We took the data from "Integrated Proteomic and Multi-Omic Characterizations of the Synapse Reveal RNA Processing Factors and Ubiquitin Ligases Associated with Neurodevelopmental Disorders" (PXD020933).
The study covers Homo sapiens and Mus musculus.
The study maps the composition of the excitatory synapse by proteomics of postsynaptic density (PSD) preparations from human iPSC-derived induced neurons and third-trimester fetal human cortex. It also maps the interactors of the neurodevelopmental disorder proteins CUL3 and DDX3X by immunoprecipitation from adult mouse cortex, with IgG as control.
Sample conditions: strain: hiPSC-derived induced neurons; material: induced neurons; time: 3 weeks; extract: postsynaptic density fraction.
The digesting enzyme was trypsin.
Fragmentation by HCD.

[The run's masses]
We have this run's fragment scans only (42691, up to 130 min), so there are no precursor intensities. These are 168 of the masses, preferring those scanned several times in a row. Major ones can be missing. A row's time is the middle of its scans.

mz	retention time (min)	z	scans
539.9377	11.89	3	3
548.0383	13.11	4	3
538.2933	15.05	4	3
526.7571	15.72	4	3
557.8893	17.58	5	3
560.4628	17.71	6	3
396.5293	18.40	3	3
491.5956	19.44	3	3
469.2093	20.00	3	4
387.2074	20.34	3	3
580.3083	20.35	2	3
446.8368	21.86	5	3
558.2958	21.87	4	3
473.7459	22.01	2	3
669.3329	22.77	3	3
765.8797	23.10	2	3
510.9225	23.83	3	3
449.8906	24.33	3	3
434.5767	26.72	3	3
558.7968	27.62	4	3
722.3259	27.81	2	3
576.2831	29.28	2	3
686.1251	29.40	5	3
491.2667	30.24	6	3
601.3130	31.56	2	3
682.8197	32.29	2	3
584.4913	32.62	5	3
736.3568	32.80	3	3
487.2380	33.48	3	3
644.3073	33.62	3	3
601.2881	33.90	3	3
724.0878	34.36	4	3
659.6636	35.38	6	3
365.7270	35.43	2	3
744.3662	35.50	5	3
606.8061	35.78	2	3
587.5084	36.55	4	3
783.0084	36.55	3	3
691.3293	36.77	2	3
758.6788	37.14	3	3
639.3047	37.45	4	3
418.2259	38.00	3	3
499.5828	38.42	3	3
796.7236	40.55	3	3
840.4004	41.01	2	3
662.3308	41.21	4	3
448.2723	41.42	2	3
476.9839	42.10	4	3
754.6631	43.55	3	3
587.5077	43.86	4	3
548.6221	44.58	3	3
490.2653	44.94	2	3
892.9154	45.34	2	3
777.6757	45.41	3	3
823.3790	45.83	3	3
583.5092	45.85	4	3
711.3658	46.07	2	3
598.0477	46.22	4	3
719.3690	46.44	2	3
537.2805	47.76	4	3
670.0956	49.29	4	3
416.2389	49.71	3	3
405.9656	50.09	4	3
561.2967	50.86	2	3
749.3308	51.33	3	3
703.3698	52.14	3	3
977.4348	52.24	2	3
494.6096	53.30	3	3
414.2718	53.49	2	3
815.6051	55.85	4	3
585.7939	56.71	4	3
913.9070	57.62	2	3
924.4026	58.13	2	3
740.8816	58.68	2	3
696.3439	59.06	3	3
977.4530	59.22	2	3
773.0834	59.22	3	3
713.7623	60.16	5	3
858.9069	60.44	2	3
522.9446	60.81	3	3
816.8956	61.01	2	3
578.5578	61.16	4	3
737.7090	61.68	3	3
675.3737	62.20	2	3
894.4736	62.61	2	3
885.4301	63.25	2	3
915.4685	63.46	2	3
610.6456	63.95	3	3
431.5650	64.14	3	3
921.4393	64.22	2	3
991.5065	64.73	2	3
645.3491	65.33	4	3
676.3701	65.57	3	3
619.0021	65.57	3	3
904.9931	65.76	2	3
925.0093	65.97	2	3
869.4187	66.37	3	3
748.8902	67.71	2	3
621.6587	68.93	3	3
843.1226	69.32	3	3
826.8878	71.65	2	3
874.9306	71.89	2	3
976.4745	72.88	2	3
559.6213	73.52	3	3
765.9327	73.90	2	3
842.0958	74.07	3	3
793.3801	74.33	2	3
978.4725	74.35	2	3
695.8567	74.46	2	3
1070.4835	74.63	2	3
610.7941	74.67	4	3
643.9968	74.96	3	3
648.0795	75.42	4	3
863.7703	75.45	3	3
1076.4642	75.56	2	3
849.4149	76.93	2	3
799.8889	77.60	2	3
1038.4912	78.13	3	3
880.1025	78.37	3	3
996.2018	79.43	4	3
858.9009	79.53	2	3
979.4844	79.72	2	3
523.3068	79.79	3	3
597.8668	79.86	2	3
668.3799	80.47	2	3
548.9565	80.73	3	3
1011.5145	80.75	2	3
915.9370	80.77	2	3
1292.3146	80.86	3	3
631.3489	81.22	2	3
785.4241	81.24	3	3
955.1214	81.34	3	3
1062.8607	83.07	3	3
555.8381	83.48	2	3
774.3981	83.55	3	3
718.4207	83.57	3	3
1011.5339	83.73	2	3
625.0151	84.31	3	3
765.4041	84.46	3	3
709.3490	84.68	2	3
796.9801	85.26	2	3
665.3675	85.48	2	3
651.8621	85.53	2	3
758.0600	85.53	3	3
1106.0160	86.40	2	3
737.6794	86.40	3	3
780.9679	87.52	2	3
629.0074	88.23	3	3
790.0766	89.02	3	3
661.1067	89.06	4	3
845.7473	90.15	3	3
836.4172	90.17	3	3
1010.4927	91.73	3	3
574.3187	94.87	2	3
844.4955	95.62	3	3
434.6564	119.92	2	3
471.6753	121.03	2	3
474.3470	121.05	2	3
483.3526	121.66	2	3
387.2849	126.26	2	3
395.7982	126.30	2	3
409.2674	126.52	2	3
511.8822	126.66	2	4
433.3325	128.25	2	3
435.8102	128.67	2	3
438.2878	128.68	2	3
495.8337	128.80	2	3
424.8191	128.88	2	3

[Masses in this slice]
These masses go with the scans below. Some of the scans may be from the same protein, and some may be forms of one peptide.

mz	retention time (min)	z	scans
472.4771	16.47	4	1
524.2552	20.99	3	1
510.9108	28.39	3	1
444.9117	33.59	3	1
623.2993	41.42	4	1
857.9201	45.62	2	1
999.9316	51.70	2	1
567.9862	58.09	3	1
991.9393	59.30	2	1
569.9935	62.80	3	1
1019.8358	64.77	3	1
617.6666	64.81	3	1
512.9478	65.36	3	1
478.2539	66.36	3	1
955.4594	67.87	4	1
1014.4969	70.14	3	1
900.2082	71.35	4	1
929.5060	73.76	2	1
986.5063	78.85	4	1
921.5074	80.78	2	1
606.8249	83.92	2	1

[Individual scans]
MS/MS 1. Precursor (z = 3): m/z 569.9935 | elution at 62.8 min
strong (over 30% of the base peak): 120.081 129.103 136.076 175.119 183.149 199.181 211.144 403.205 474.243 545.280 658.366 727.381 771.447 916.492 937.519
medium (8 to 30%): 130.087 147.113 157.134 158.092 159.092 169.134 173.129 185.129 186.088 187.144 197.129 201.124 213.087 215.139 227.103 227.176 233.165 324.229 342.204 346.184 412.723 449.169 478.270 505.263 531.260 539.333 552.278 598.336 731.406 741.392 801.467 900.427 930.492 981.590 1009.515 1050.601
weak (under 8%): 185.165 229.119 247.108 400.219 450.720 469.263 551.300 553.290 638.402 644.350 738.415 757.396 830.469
First choice: MKDGVPVPLIIAAGGGGR
Certainty: 99%
Source protein: ALK tyrosine kinase receptor (ALK, Q9UM73)
Peaks accounted for:
internal IA-CO	157.134
y1-NH3	158.092
internal VP-CO	169.134
y1	175.119
internal PL-CO	183.149
internal IA	185.129
internal AGG	186.088
internal VP	197.129
internal LI-CO	199.181
internal PL	211.144
internal LI	227.176
internal PLI	324.229
y4	346.184
internal KDGV	400.219
y5	403.205
b8++	412.723
b9++	469.263
y6	474.243
b5	531.260
y7	545.280
y8	658.366
b7	727.381
y9	771.447
b9	937.519
y11	981.590
b10	1050.601

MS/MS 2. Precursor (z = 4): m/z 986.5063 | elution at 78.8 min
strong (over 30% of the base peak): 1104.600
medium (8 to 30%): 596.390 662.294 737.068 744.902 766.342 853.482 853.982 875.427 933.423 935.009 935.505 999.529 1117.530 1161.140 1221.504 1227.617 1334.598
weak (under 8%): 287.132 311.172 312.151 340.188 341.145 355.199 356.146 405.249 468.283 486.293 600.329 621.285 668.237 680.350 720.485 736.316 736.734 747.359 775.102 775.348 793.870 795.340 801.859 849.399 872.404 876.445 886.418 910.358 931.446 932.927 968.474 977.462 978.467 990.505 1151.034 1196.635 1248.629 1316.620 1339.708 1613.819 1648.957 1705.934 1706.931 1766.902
First choice: IEYC[Carbamidomethyl]TQDPDVINTALPIEYGPLVEEEEKVPVRPK with an M+2 precursor
Certainty: 90%
Source protein: ALK tyrosine kinase receptor (ALK, Q9UM73)
Peaks accounted for:
internal NTA	287.132
internal PIE	340.188
internal QDP	341.145
y8-NH3++	468.283
y5	596.390
y19+++	736.734
y19+++ isotope	737.068
b6	795.340
y15++	853.482
y15++ isotope	853.982
b7	910.358
y16++	935.009
y16++ isotope	935.505
y17++	999.529
y19++	1104.600
y20++	1161.140
b10	1221.504
b11	1334.598
y11	1339.708
y14	1648.957
y15	1705.934
y15 isotope	1706.931

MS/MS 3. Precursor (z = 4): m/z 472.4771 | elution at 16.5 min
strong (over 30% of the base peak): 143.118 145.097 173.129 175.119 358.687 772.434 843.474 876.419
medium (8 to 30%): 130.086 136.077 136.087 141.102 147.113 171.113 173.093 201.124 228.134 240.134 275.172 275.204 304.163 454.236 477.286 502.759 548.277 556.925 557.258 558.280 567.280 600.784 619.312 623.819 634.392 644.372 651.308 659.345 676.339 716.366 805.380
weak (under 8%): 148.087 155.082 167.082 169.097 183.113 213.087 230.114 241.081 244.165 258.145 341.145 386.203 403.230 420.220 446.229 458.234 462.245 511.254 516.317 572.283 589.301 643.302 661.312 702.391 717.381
First choice: SLQEGATGGHSC[Carbamidomethyl]PQAMKK
Certainty: 99%
Source protein: ALK tyrosine kinase receptor (ALK, Q9UM73)
Peaks accounted for:
y1-NH3	130.086
y3+++	136.087
y1	147.113
a2	173.129
b2-H2O	183.113
b2	201.124
internal GAT	230.114
y2	275.204
b4	458.234
y4	477.286
y10++	572.283
y11++	600.784
y12++	651.308
y6	702.391
Likely co-fragmented peptide: VAGAQIQGAK [z=2] - b2 171.113, b3 228.134, y3 275.172, y4 403.230, y5 516.317, y6 644.372, y8 772.434, y9 843.474

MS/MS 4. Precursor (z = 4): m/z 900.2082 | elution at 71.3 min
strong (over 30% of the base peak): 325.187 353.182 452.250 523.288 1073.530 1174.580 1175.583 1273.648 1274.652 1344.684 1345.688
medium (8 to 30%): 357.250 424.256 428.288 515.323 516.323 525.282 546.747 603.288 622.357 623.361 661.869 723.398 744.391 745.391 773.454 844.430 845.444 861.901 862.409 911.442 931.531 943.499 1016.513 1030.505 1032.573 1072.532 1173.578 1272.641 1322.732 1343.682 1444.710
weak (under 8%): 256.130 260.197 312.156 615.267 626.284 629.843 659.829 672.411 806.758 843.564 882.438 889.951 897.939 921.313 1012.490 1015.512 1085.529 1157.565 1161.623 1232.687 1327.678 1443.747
First choice: FQDHQDHALLLSTTDVPASESATVTSATFPAPIK with an M+2 precursor
Certainty: 90%
Source protein: ALK tyrosine kinase receptor (ALK, Q9UM73)
Peaks accounted for:
y2	260.197
y3	357.250
y4	428.288
b9++	546.747
b10++	603.288
b11++	659.829
y6	672.411
y7	773.454
b15++	861.901
b15++ isotope	862.409
b16++	911.442
y9	931.531
y10	1032.573
y12	1232.687

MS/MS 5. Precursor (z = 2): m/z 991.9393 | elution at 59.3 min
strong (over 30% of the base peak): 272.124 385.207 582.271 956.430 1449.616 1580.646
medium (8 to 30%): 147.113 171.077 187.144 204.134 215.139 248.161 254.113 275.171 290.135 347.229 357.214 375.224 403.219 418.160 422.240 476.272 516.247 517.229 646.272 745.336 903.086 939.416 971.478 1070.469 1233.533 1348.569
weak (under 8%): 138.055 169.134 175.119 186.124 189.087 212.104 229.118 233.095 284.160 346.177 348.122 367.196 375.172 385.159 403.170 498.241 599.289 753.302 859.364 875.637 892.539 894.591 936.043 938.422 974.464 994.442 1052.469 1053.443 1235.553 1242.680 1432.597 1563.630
First choice: TSTIMTDYNPNYC[Carbamidomethyl]FAGK
Certainty: 99%
Source protein: ALK tyrosine kinase receptor (ALK, Q9UM73)
Peaks accounted for:
y1	147.113
b2-H2O	171.077
y2-H2O	186.124
internal TI-CO	187.144
b2	189.087
y2	204.134
internal NP	212.104
internal TI	215.139
internal MT	233.095
b3-H2O	272.124
y3	275.171
b3	290.135
internal TIM	346.177
internal MTD	348.122
a4	375.224
b4-H2O	385.207
b4	403.219
y4	422.240
b5-H2O	516.247
y5	582.271
y6	745.336
internal PNYC[Carbamidomethyl]FA	753.302
y8	956.430
y9-NH3	1053.443
y9	1070.469
y10	1233.533
y11	1348.569
y12-NH3	1432.597
y12	1449.616
y13-NH3	1563.630
y13	1580.646

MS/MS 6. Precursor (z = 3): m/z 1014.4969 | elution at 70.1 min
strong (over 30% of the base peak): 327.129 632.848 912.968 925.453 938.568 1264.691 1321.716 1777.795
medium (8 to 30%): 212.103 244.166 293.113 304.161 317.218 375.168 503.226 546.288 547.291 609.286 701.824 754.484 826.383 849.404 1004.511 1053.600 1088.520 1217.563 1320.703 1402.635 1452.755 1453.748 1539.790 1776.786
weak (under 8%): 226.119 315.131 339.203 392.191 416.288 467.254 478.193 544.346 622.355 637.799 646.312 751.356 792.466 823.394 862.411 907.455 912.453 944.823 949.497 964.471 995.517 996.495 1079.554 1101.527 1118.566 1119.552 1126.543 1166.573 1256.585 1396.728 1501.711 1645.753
First choice: GLGHGAFGEVYEGQVSGMPNDPSPLQVAVK with an M+1 precursor
Certainty: 99%
Source protein: ALK tyrosine kinase receptor (ALK, Q9UM73)
Peaks accounted for:
internal PN	212.103
internal YE	293.113
internal EGQ	315.131
y3	317.218
internal PND	327.129
internal PLQ	339.203
internal VSGM	375.168
y4	416.288
internal YEGQ	478.193
y5	544.346
b12++	609.286
internal PSPLQV	622.355
y12++	632.848
b13++	637.799
b14++	701.824
b15++	751.356
y7	754.484
b17++	823.394
b9	826.383
b10-H2O	907.455
b10	925.453
y9	938.568
y10	1053.600
b11	1088.520
b12	1217.563
b13-H2O	1256.585
y12	1264.691
b14	1402.635
y14	1452.755
y14 isotope	1453.748
b15	1501.711
y15	1539.790
b17	1645.753
b18	1776.786
b18 isotope	1777.795

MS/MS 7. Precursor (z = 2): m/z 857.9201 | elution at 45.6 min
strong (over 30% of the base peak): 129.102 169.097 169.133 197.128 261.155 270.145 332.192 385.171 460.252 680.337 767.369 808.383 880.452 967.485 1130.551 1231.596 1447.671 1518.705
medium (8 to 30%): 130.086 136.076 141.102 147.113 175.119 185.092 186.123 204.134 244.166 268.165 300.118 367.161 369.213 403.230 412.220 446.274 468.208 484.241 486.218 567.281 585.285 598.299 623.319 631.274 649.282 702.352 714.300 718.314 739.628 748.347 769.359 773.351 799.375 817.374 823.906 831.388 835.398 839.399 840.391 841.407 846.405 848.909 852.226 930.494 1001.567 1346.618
First choice: VPATDTYSISGYGAAGGK
Certainty: 99%
Source protein: ALK tyrosine kinase receptor (ALK, Q9UM73)
Peaks accounted for:
y1-H2O	129.102
y1-NH3	130.086
Y immonium	136.076
internal PA-CO	141.102
y1	147.113
internal PA	169.097
a2	169.133
y2-H2O	186.123
b2	197.128
y2	204.134
y3	261.155
b3	268.165
internal PAT	270.145
y4	332.192
b4	369.213
internal PATD	385.171
y5	403.230
y6	460.252
b5	484.241
internal PATDT	486.218
b6-H2O	567.281
b6	585.285
y7	623.319
internal PATDTY	649.282
y8	680.337
b7	748.347
y9	767.369
y17-H2O++	799.375
y17++	808.383
b8-H2O	817.374
parent-H2O++	848.909
y10	880.452
y11	967.485
y12	1130.551
y13	1231.596
y14	1346.618
y15	1447.671
y16	1518.705

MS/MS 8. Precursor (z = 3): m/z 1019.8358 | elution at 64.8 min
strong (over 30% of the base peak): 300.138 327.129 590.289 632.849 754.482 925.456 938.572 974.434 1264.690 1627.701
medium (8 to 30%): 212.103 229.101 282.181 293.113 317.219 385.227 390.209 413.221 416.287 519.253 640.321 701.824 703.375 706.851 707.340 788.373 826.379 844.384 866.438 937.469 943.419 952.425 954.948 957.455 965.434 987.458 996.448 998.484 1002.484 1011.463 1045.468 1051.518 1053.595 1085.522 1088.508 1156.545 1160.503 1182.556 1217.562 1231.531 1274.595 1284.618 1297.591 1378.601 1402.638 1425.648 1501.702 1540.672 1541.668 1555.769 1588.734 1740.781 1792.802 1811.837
First choice: GLGHGAFGEVYEGQVSGM[Oxidation]PNDPSPLQVAVK with an M+1 precursor
Certainty: 99%
Source protein: ALK tyrosine kinase receptor (ALK, Q9UM73)
Peaks accounted for:
y3	317.219
internal PND	327.129
y4	416.287
y12++	632.849
b7	640.321
b14++	701.824
y7	754.482
b9	826.379
b10	925.456
y9	938.572
y10	1053.595
b11	1088.508
b12	1217.562
y12	1264.690
b13	1274.595
b14	1402.638
b15	1501.702
y15	1555.769
b16	1588.734
b18	1792.802

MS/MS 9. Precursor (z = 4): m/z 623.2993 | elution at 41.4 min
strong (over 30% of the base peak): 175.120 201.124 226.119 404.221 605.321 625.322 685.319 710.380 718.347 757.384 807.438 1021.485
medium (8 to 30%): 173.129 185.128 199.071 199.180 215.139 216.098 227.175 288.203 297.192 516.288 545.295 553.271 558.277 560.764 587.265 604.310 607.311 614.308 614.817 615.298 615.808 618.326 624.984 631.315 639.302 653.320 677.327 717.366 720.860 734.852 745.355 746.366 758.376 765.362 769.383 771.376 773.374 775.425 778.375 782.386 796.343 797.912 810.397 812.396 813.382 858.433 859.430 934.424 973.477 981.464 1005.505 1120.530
First choice: TTQWHRPSLM[Oxidation]DVSSESDNNIR with an M+1 precursor
Certainty: 85%
Peaks accounted for:
y1	175.120
y2	288.203
y4	516.288
y10++	560.764
y5	631.315
b11++	685.319
y6	718.347
b12++	734.852
b13++	778.375
b6	810.397
y8	934.424
y10	1120.530

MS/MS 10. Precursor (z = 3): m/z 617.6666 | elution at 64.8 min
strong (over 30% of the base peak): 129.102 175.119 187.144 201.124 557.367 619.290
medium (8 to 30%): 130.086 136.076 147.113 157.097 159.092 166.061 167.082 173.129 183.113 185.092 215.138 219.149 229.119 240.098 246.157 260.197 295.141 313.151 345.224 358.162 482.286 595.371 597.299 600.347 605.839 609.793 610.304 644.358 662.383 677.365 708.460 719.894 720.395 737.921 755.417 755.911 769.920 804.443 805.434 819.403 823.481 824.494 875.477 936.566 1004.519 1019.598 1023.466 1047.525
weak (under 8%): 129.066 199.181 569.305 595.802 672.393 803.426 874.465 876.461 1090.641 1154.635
First choice: PSQPSSLAM[Oxidation]LDLLHVAR
Certainty: 99%
Source protein: ALK tyrosine kinase receptor (ALK, Q9UM73)
Peaks accounted for:
a2	157.097
b2-H2O	167.082
y1	175.119
b2	185.092
y2	246.157
b3-H2O	295.141
b3	313.151
y3	345.224
y4	482.286
y10-NH3++	569.305
y5	595.371
y6	708.460
y14-CH4SO++	737.921
y14++	769.920
b15++	803.426
y7	823.481
y8	936.566
y9-CH4SO	1019.598
y10-CH4SO	1090.641
y10	1154.635

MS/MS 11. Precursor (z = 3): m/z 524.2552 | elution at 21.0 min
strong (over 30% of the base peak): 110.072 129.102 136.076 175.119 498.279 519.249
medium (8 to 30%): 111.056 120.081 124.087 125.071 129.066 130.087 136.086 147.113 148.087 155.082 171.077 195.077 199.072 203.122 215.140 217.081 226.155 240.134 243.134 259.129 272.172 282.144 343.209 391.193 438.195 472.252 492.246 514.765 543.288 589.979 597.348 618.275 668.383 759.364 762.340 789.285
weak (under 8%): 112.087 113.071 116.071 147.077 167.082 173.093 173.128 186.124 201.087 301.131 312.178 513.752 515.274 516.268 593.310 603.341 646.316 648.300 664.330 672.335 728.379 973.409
First choice: SSSEHC[Carbamidomethyl]TLAVSVHR with an M+1 precursor
Certainty: 90%
Source protein: ALK tyrosine kinase receptor (ALK, Q9UM73)
Peaks accounted for:
H immonium	110.072
R-NH3 immonium	112.087
a2	147.077
y1	175.119
y2	312.178
y4	498.279
y5	597.348
y11-NH3++	646.316
y6	668.383
b7	789.285
b9	973.409

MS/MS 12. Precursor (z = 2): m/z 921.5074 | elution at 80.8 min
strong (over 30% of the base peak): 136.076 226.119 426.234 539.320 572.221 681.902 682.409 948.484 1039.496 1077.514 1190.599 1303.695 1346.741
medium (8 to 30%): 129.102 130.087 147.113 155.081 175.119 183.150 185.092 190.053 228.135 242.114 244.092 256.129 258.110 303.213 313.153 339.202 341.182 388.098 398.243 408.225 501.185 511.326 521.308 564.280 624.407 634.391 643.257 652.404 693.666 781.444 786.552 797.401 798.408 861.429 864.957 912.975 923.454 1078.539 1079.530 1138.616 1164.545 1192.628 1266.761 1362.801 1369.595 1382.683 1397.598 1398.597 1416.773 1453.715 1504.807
First choice: LPGASLLLEPSSLTANMK
Certainty: 99%
Source protein: ALK tyrosine kinase receptor (ALK, Q9UM73)
Peaks accounted for:
y1-H2O	129.102
y1-NH3	130.087
y1	147.113
a2	183.150
internal PGA	226.119
b4	339.202
b5-H2O	408.225
b5	426.234
a6	511.326
b6-H2O	521.308
b6	539.320
y5	564.280
a7	624.407
b7-H2O	634.391
b7	652.404
y17++	864.957
parent-NH3++	912.975
y9	948.484
y10	1077.514
y11	1190.599
y12	1303.695
y13	1416.773

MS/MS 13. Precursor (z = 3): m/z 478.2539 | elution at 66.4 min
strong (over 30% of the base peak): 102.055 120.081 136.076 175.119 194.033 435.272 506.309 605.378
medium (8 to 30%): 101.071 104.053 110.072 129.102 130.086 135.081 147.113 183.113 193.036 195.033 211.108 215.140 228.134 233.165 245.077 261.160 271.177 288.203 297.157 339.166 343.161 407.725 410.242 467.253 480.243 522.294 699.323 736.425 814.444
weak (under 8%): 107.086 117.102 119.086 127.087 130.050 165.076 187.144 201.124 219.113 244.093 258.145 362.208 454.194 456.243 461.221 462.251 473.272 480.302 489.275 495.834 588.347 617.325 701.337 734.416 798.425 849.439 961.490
First choice: ELINNLDADFLR
Certainty: 85%
Source protein: S1 RNA-binding domain-containing protein 1 (Srbd1, Q497V5, Mus musculus)
Peaks accounted for:
a1	102.055
F immonium	120.081
y1	175.119
a2	215.140
y2-NH3	271.177
y2	288.203
internal NLD	343.161
y3	435.272
y7	849.439

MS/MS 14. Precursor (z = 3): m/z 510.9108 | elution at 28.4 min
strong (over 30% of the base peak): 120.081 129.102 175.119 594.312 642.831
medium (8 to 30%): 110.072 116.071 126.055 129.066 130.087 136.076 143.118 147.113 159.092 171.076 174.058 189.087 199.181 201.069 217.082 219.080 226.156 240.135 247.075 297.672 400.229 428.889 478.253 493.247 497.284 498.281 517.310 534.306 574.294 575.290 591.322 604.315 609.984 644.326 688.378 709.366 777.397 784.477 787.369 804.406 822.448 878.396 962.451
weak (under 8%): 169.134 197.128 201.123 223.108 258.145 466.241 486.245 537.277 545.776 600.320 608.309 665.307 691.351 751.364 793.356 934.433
First choice: MDPPKNC[Carbamidomethyl]PGPVYR
Certainty: 99%
Source protein: ALK tyrosine kinase receptor (ALK, Q9UM73)
Peaks accounted for:
Y immonium	136.076
y1	175.119
a2	219.080
b2	247.075
y11+++	428.889
y4	534.306
y9++	545.776
y5-NH3	574.294
y5	591.322
y11++	642.831
b6-H2O	665.307
y6	688.378
y8	962.451

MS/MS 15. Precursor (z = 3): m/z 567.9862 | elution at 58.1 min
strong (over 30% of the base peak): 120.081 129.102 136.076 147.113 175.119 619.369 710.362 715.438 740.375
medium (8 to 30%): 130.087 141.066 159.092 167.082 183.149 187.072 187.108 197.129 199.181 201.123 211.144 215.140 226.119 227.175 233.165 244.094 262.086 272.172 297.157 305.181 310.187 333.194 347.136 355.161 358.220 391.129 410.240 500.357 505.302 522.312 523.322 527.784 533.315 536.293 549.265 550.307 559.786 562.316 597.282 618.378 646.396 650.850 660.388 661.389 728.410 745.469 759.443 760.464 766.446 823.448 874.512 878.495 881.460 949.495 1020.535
First choice: no peptide assigned

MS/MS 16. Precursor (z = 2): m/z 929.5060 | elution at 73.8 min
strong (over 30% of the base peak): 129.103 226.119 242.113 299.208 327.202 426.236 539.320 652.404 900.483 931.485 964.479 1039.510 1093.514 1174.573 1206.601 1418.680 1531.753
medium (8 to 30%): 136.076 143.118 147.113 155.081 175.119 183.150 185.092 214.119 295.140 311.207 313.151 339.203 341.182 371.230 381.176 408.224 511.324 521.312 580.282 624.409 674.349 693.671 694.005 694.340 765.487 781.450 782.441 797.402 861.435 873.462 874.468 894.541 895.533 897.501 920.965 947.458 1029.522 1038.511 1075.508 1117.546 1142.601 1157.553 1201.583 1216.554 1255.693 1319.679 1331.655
Compared with scan 12, this peptide measures about 16.00 Da heavier. The peaks in common include scan 12's b4, b5, b6, b7 and y1. Shifted by that mass: scan 12's y5 to 580.282, y9 to 964.479, y10 to 1093.514, y11 to 1206.601, y12 to 1319.679.
First choice: LPGASLLLEPSSLTANM[Oxidation]K
Certainty: 90%
Source protein: ALK tyrosine kinase receptor (ALK, Q9UM73)
Peaks accounted for:
y1-H2O	129.103
y1	147.113
a2	183.150
internal PGA	226.119
a4	311.207
internal PGAS	313.151
b4	339.203
b5-H2O	408.224
b5	426.236
a6	511.324
b6-H2O	521.312
b6	539.320
y5	580.282
a7	624.409
b7	652.404
b8	765.487
b9	894.541
parent-CH4SO++	897.501
y9-CH4SO	900.483
y9-NH3	947.458
y9	964.479
y10-CH4SO	1029.522
y10-H2O	1075.508
y10	1093.514
y11-CH4SO	1142.601
y11	1206.601
y12-CH4SO	1255.693
y12	1319.679

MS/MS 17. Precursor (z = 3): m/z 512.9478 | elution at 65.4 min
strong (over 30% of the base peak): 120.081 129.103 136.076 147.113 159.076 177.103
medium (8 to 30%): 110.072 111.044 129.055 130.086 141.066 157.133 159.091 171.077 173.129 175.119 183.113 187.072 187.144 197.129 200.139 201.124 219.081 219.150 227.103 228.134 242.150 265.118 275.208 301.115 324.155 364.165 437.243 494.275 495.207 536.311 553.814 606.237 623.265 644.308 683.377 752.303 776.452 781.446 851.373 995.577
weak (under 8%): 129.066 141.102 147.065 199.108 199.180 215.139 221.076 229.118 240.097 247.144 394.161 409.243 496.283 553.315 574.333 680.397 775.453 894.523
First choice: DANLQTLTEYLKK
Certainty: 99%
Source protein: Exportin-2 (CSE1L, P55060)
Peaks accounted for:
y1-H2O	129.103
y1-NH3	130.086
Y immonium	136.076
y1	147.113
a2	159.076
b2	187.072
y2	275.208
b3	301.115
internal TEY	394.161
y9-H2O++	553.315
y9-NH3++	553.814
y5	680.397
y6	781.446
y7	894.523
y8	995.577

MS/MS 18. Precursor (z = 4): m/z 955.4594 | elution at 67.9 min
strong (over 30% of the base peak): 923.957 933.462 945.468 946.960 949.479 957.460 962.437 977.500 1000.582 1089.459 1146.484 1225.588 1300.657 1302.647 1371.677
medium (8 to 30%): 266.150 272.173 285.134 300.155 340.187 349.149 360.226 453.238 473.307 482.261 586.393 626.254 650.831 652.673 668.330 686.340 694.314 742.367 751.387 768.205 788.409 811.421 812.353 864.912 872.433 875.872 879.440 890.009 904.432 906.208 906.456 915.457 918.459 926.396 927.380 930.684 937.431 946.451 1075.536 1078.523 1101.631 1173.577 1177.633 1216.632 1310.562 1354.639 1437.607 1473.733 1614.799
First choice: HFPC[Carbamidomethyl]GNVNYGYQQQGLPLEAATAPGAGHYEDTILK with an M+2 precursor
Certainty: 90%
Source protein: ALK tyrosine kinase receptor (ALK, Q9UM73)
Peaks accounted for:
b2	285.134
internal PLE	340.187
internal GYQ	349.149
internal PLEAA	482.261
y12++	650.831
y13++	686.340
y22+++	751.387
b7	812.353
y17++	872.433
b15++	875.872
b8	926.396
y19++	977.500
y9	1075.536
b9	1089.459
b10	1146.484
y12	1300.657
y13-NH3	1354.639
y13	1371.677
b12	1437.607
y16	1614.799

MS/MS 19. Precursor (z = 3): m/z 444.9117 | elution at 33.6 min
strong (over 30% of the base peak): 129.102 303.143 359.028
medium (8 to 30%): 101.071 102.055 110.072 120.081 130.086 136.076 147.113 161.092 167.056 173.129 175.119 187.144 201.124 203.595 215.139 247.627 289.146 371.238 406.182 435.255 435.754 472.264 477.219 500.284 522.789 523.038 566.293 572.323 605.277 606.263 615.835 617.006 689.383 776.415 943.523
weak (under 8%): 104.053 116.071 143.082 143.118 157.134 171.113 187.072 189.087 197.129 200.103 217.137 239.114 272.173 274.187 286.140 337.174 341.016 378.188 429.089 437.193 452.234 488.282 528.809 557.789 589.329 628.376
First choice: TSSISDLKEVPR with an M+1 precursor
Certainty: 99%
Source protein: ALK tyrosine kinase receptor (ALK, Q9UM73)
Peaks accounted for:
E immonium	102.055
a2	161.092
y1	175.119
b2	189.087
y2	272.173
y3	371.238
y8++	472.264
y4	500.284
y9++	528.809
y10++	572.323
y11++	615.835
y5	628.376
y8	943.523

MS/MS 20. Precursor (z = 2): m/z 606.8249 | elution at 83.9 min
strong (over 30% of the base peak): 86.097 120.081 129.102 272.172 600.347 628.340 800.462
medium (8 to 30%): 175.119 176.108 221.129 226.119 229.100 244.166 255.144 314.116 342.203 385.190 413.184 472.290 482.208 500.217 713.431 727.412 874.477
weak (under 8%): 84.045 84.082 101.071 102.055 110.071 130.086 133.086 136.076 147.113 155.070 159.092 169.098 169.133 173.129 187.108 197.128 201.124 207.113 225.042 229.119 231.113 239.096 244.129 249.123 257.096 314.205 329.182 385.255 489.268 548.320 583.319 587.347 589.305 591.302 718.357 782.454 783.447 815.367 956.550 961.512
First choice: C[Pyro-carbamidomethyl]IGVSLQSLPR
Certainty: 75%
Source protein: ALK tyrosine kinase receptor (ALK, Q9UM73), if the peptide is right
Peaks accounted for:
Q-NH3 immonium	84.045
L/I immonium	86.097
Q immonium	101.071
internal VS-H2O	169.098
internal SL-CO	173.129
y1	175.119
internal VS	187.108
internal SL	201.124
internal GVS-H2O	226.119
a2	229.100
internal GVS	244.129
y2-NH3	255.144
b2	257.096
y2	272.172
b3	314.116
internal SLQ	329.182
a4	385.190
y3	385.255
b4	413.184
y4	472.290
b5-H2O	482.208
b5	500.217
y5-NH3	583.319
y5	600.347
y6	713.431
y7-H2O	782.454
y7	800.462
y9	956.550

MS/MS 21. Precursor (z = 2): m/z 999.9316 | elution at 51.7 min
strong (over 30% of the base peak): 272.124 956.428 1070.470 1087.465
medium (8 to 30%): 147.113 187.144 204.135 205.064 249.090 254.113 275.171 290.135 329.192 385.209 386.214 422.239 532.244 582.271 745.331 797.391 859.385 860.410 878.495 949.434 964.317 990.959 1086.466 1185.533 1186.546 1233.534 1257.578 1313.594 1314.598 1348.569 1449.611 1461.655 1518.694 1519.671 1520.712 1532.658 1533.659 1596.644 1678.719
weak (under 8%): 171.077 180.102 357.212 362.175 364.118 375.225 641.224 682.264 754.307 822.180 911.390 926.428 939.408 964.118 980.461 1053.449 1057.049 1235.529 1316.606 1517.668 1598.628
Compared with scan 5, this peptide measures about 15.98 Da heavier. Shared peaks include scan 5's y4, y5, y6, y8, y9, y10, y11 and y12. Shifted by that mass: scan 5's y13 to 1596.644.
First choice: TSTIM[Oxidation]TDYNPNYC[Carbamidomethyl]FAGK
Certainty: 99%
Source protein: ALK tyrosine kinase receptor (ALK, Q9UM73)
Peaks accounted for:
y1	147.113
b2-H2O	171.077
y2	204.135
internal M[Oxidation]T	249.090
b3-H2O	272.124
y3	275.171
b3	290.135
internal TIM[Oxidation]	362.175
internal M[Oxidation]TD	364.118
b4-H2O	385.209
y4	422.239
b5-H2O	532.244
y5	582.271
internal PNYC[Carbamidomethyl]F	682.264
y6	745.331
y8-NH3	939.408
y8	956.428
y9-NH3	1053.449
y9	1070.470
y10	1233.534
y11	1348.569
y12	1449.611
y13	1596.644

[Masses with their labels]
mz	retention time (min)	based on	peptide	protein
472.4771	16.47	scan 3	SLQEGATGGHSC[Carbamidomethyl]PQAMKK	ALK
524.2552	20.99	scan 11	SSSEHC[Carbamidomethyl]TLAVSVHR with an M+1 precursor	ALK
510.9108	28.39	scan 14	MDPPKNC[Carbamidomethyl]PGPVYR	ALK
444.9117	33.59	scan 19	TSSISDLKEVPR with an M+1 precursor	ALK
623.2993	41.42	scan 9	TTQWHRPSLM[Oxidation]DVSSESDNNIR with an M+1 precursor	-
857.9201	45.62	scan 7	VPATDTYSISGYGAAGGK	ALK
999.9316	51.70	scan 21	TSTIM[Oxidation]TDYNPNYC[Carbamidomethyl]FAGK	ALK
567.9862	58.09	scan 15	not assigned	-
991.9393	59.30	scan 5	TSTIMTDYNPNYC[Carbamidomethyl]FAGK	ALK
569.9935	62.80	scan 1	MKDGVPVPLIIAAGGGGR	ALK
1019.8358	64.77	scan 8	GLGHGAFGEVYEGQVSGM[Oxidation]PNDPSPLQVAVK with an M+1 precursor	ALK
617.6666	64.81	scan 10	PSQPSSLAM[Oxidation]LDLLHVAR	ALK
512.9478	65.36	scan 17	DANLQTLTEYLKK	CSE1L
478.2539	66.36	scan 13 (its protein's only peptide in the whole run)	ELINNLDADFLR	Srbd1 (rests on one peptide)
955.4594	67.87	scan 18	HFPC[Carbamidomethyl]GNVNYGYQQQGLPLEAATAPGAGHYEDTILK with an M+2 precursor	ALK
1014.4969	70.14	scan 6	GLGHGAFGEVYEGQVSGMPNDPSPLQVAVK with an M+1 precursor	ALK
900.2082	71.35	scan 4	FQDHQDHALLLSTTDVPASESATVTSATFPAPIK with an M+2 precursor	ALK
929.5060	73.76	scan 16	LPGASLLLEPSSLTANM[Oxidation]K	ALK
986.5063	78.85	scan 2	IEYC[Carbamidomethyl]TQDPDVINTALPIEYGPLVEEEEKVPVRPK with an M+2 precursor	ALK
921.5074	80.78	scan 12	LPGASLLLEPSSLTANMK	ALK
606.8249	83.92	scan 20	C[Pyro-carbamidomethyl]IGVSLQSLPR (uncertain)	ALK, if the peptide is right

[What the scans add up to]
- Scans 1, 2, 3, 4, 5, 6, 7, 8, 10, 11, 12, 14, 16, 18, 19 and 21: 13 peptides of ALK tyrosine kinase receptor (ALK, Q9UM73). These scans cover residues 340-353, 511-544, 728-745, 830-847, 895-912, 1085-1113, 1121-1150, 1215-1231, 1348-1360, 1383-1416, 1550-1567 and 1576-1610 of its 1620 residues. Scan 20 may belong here too.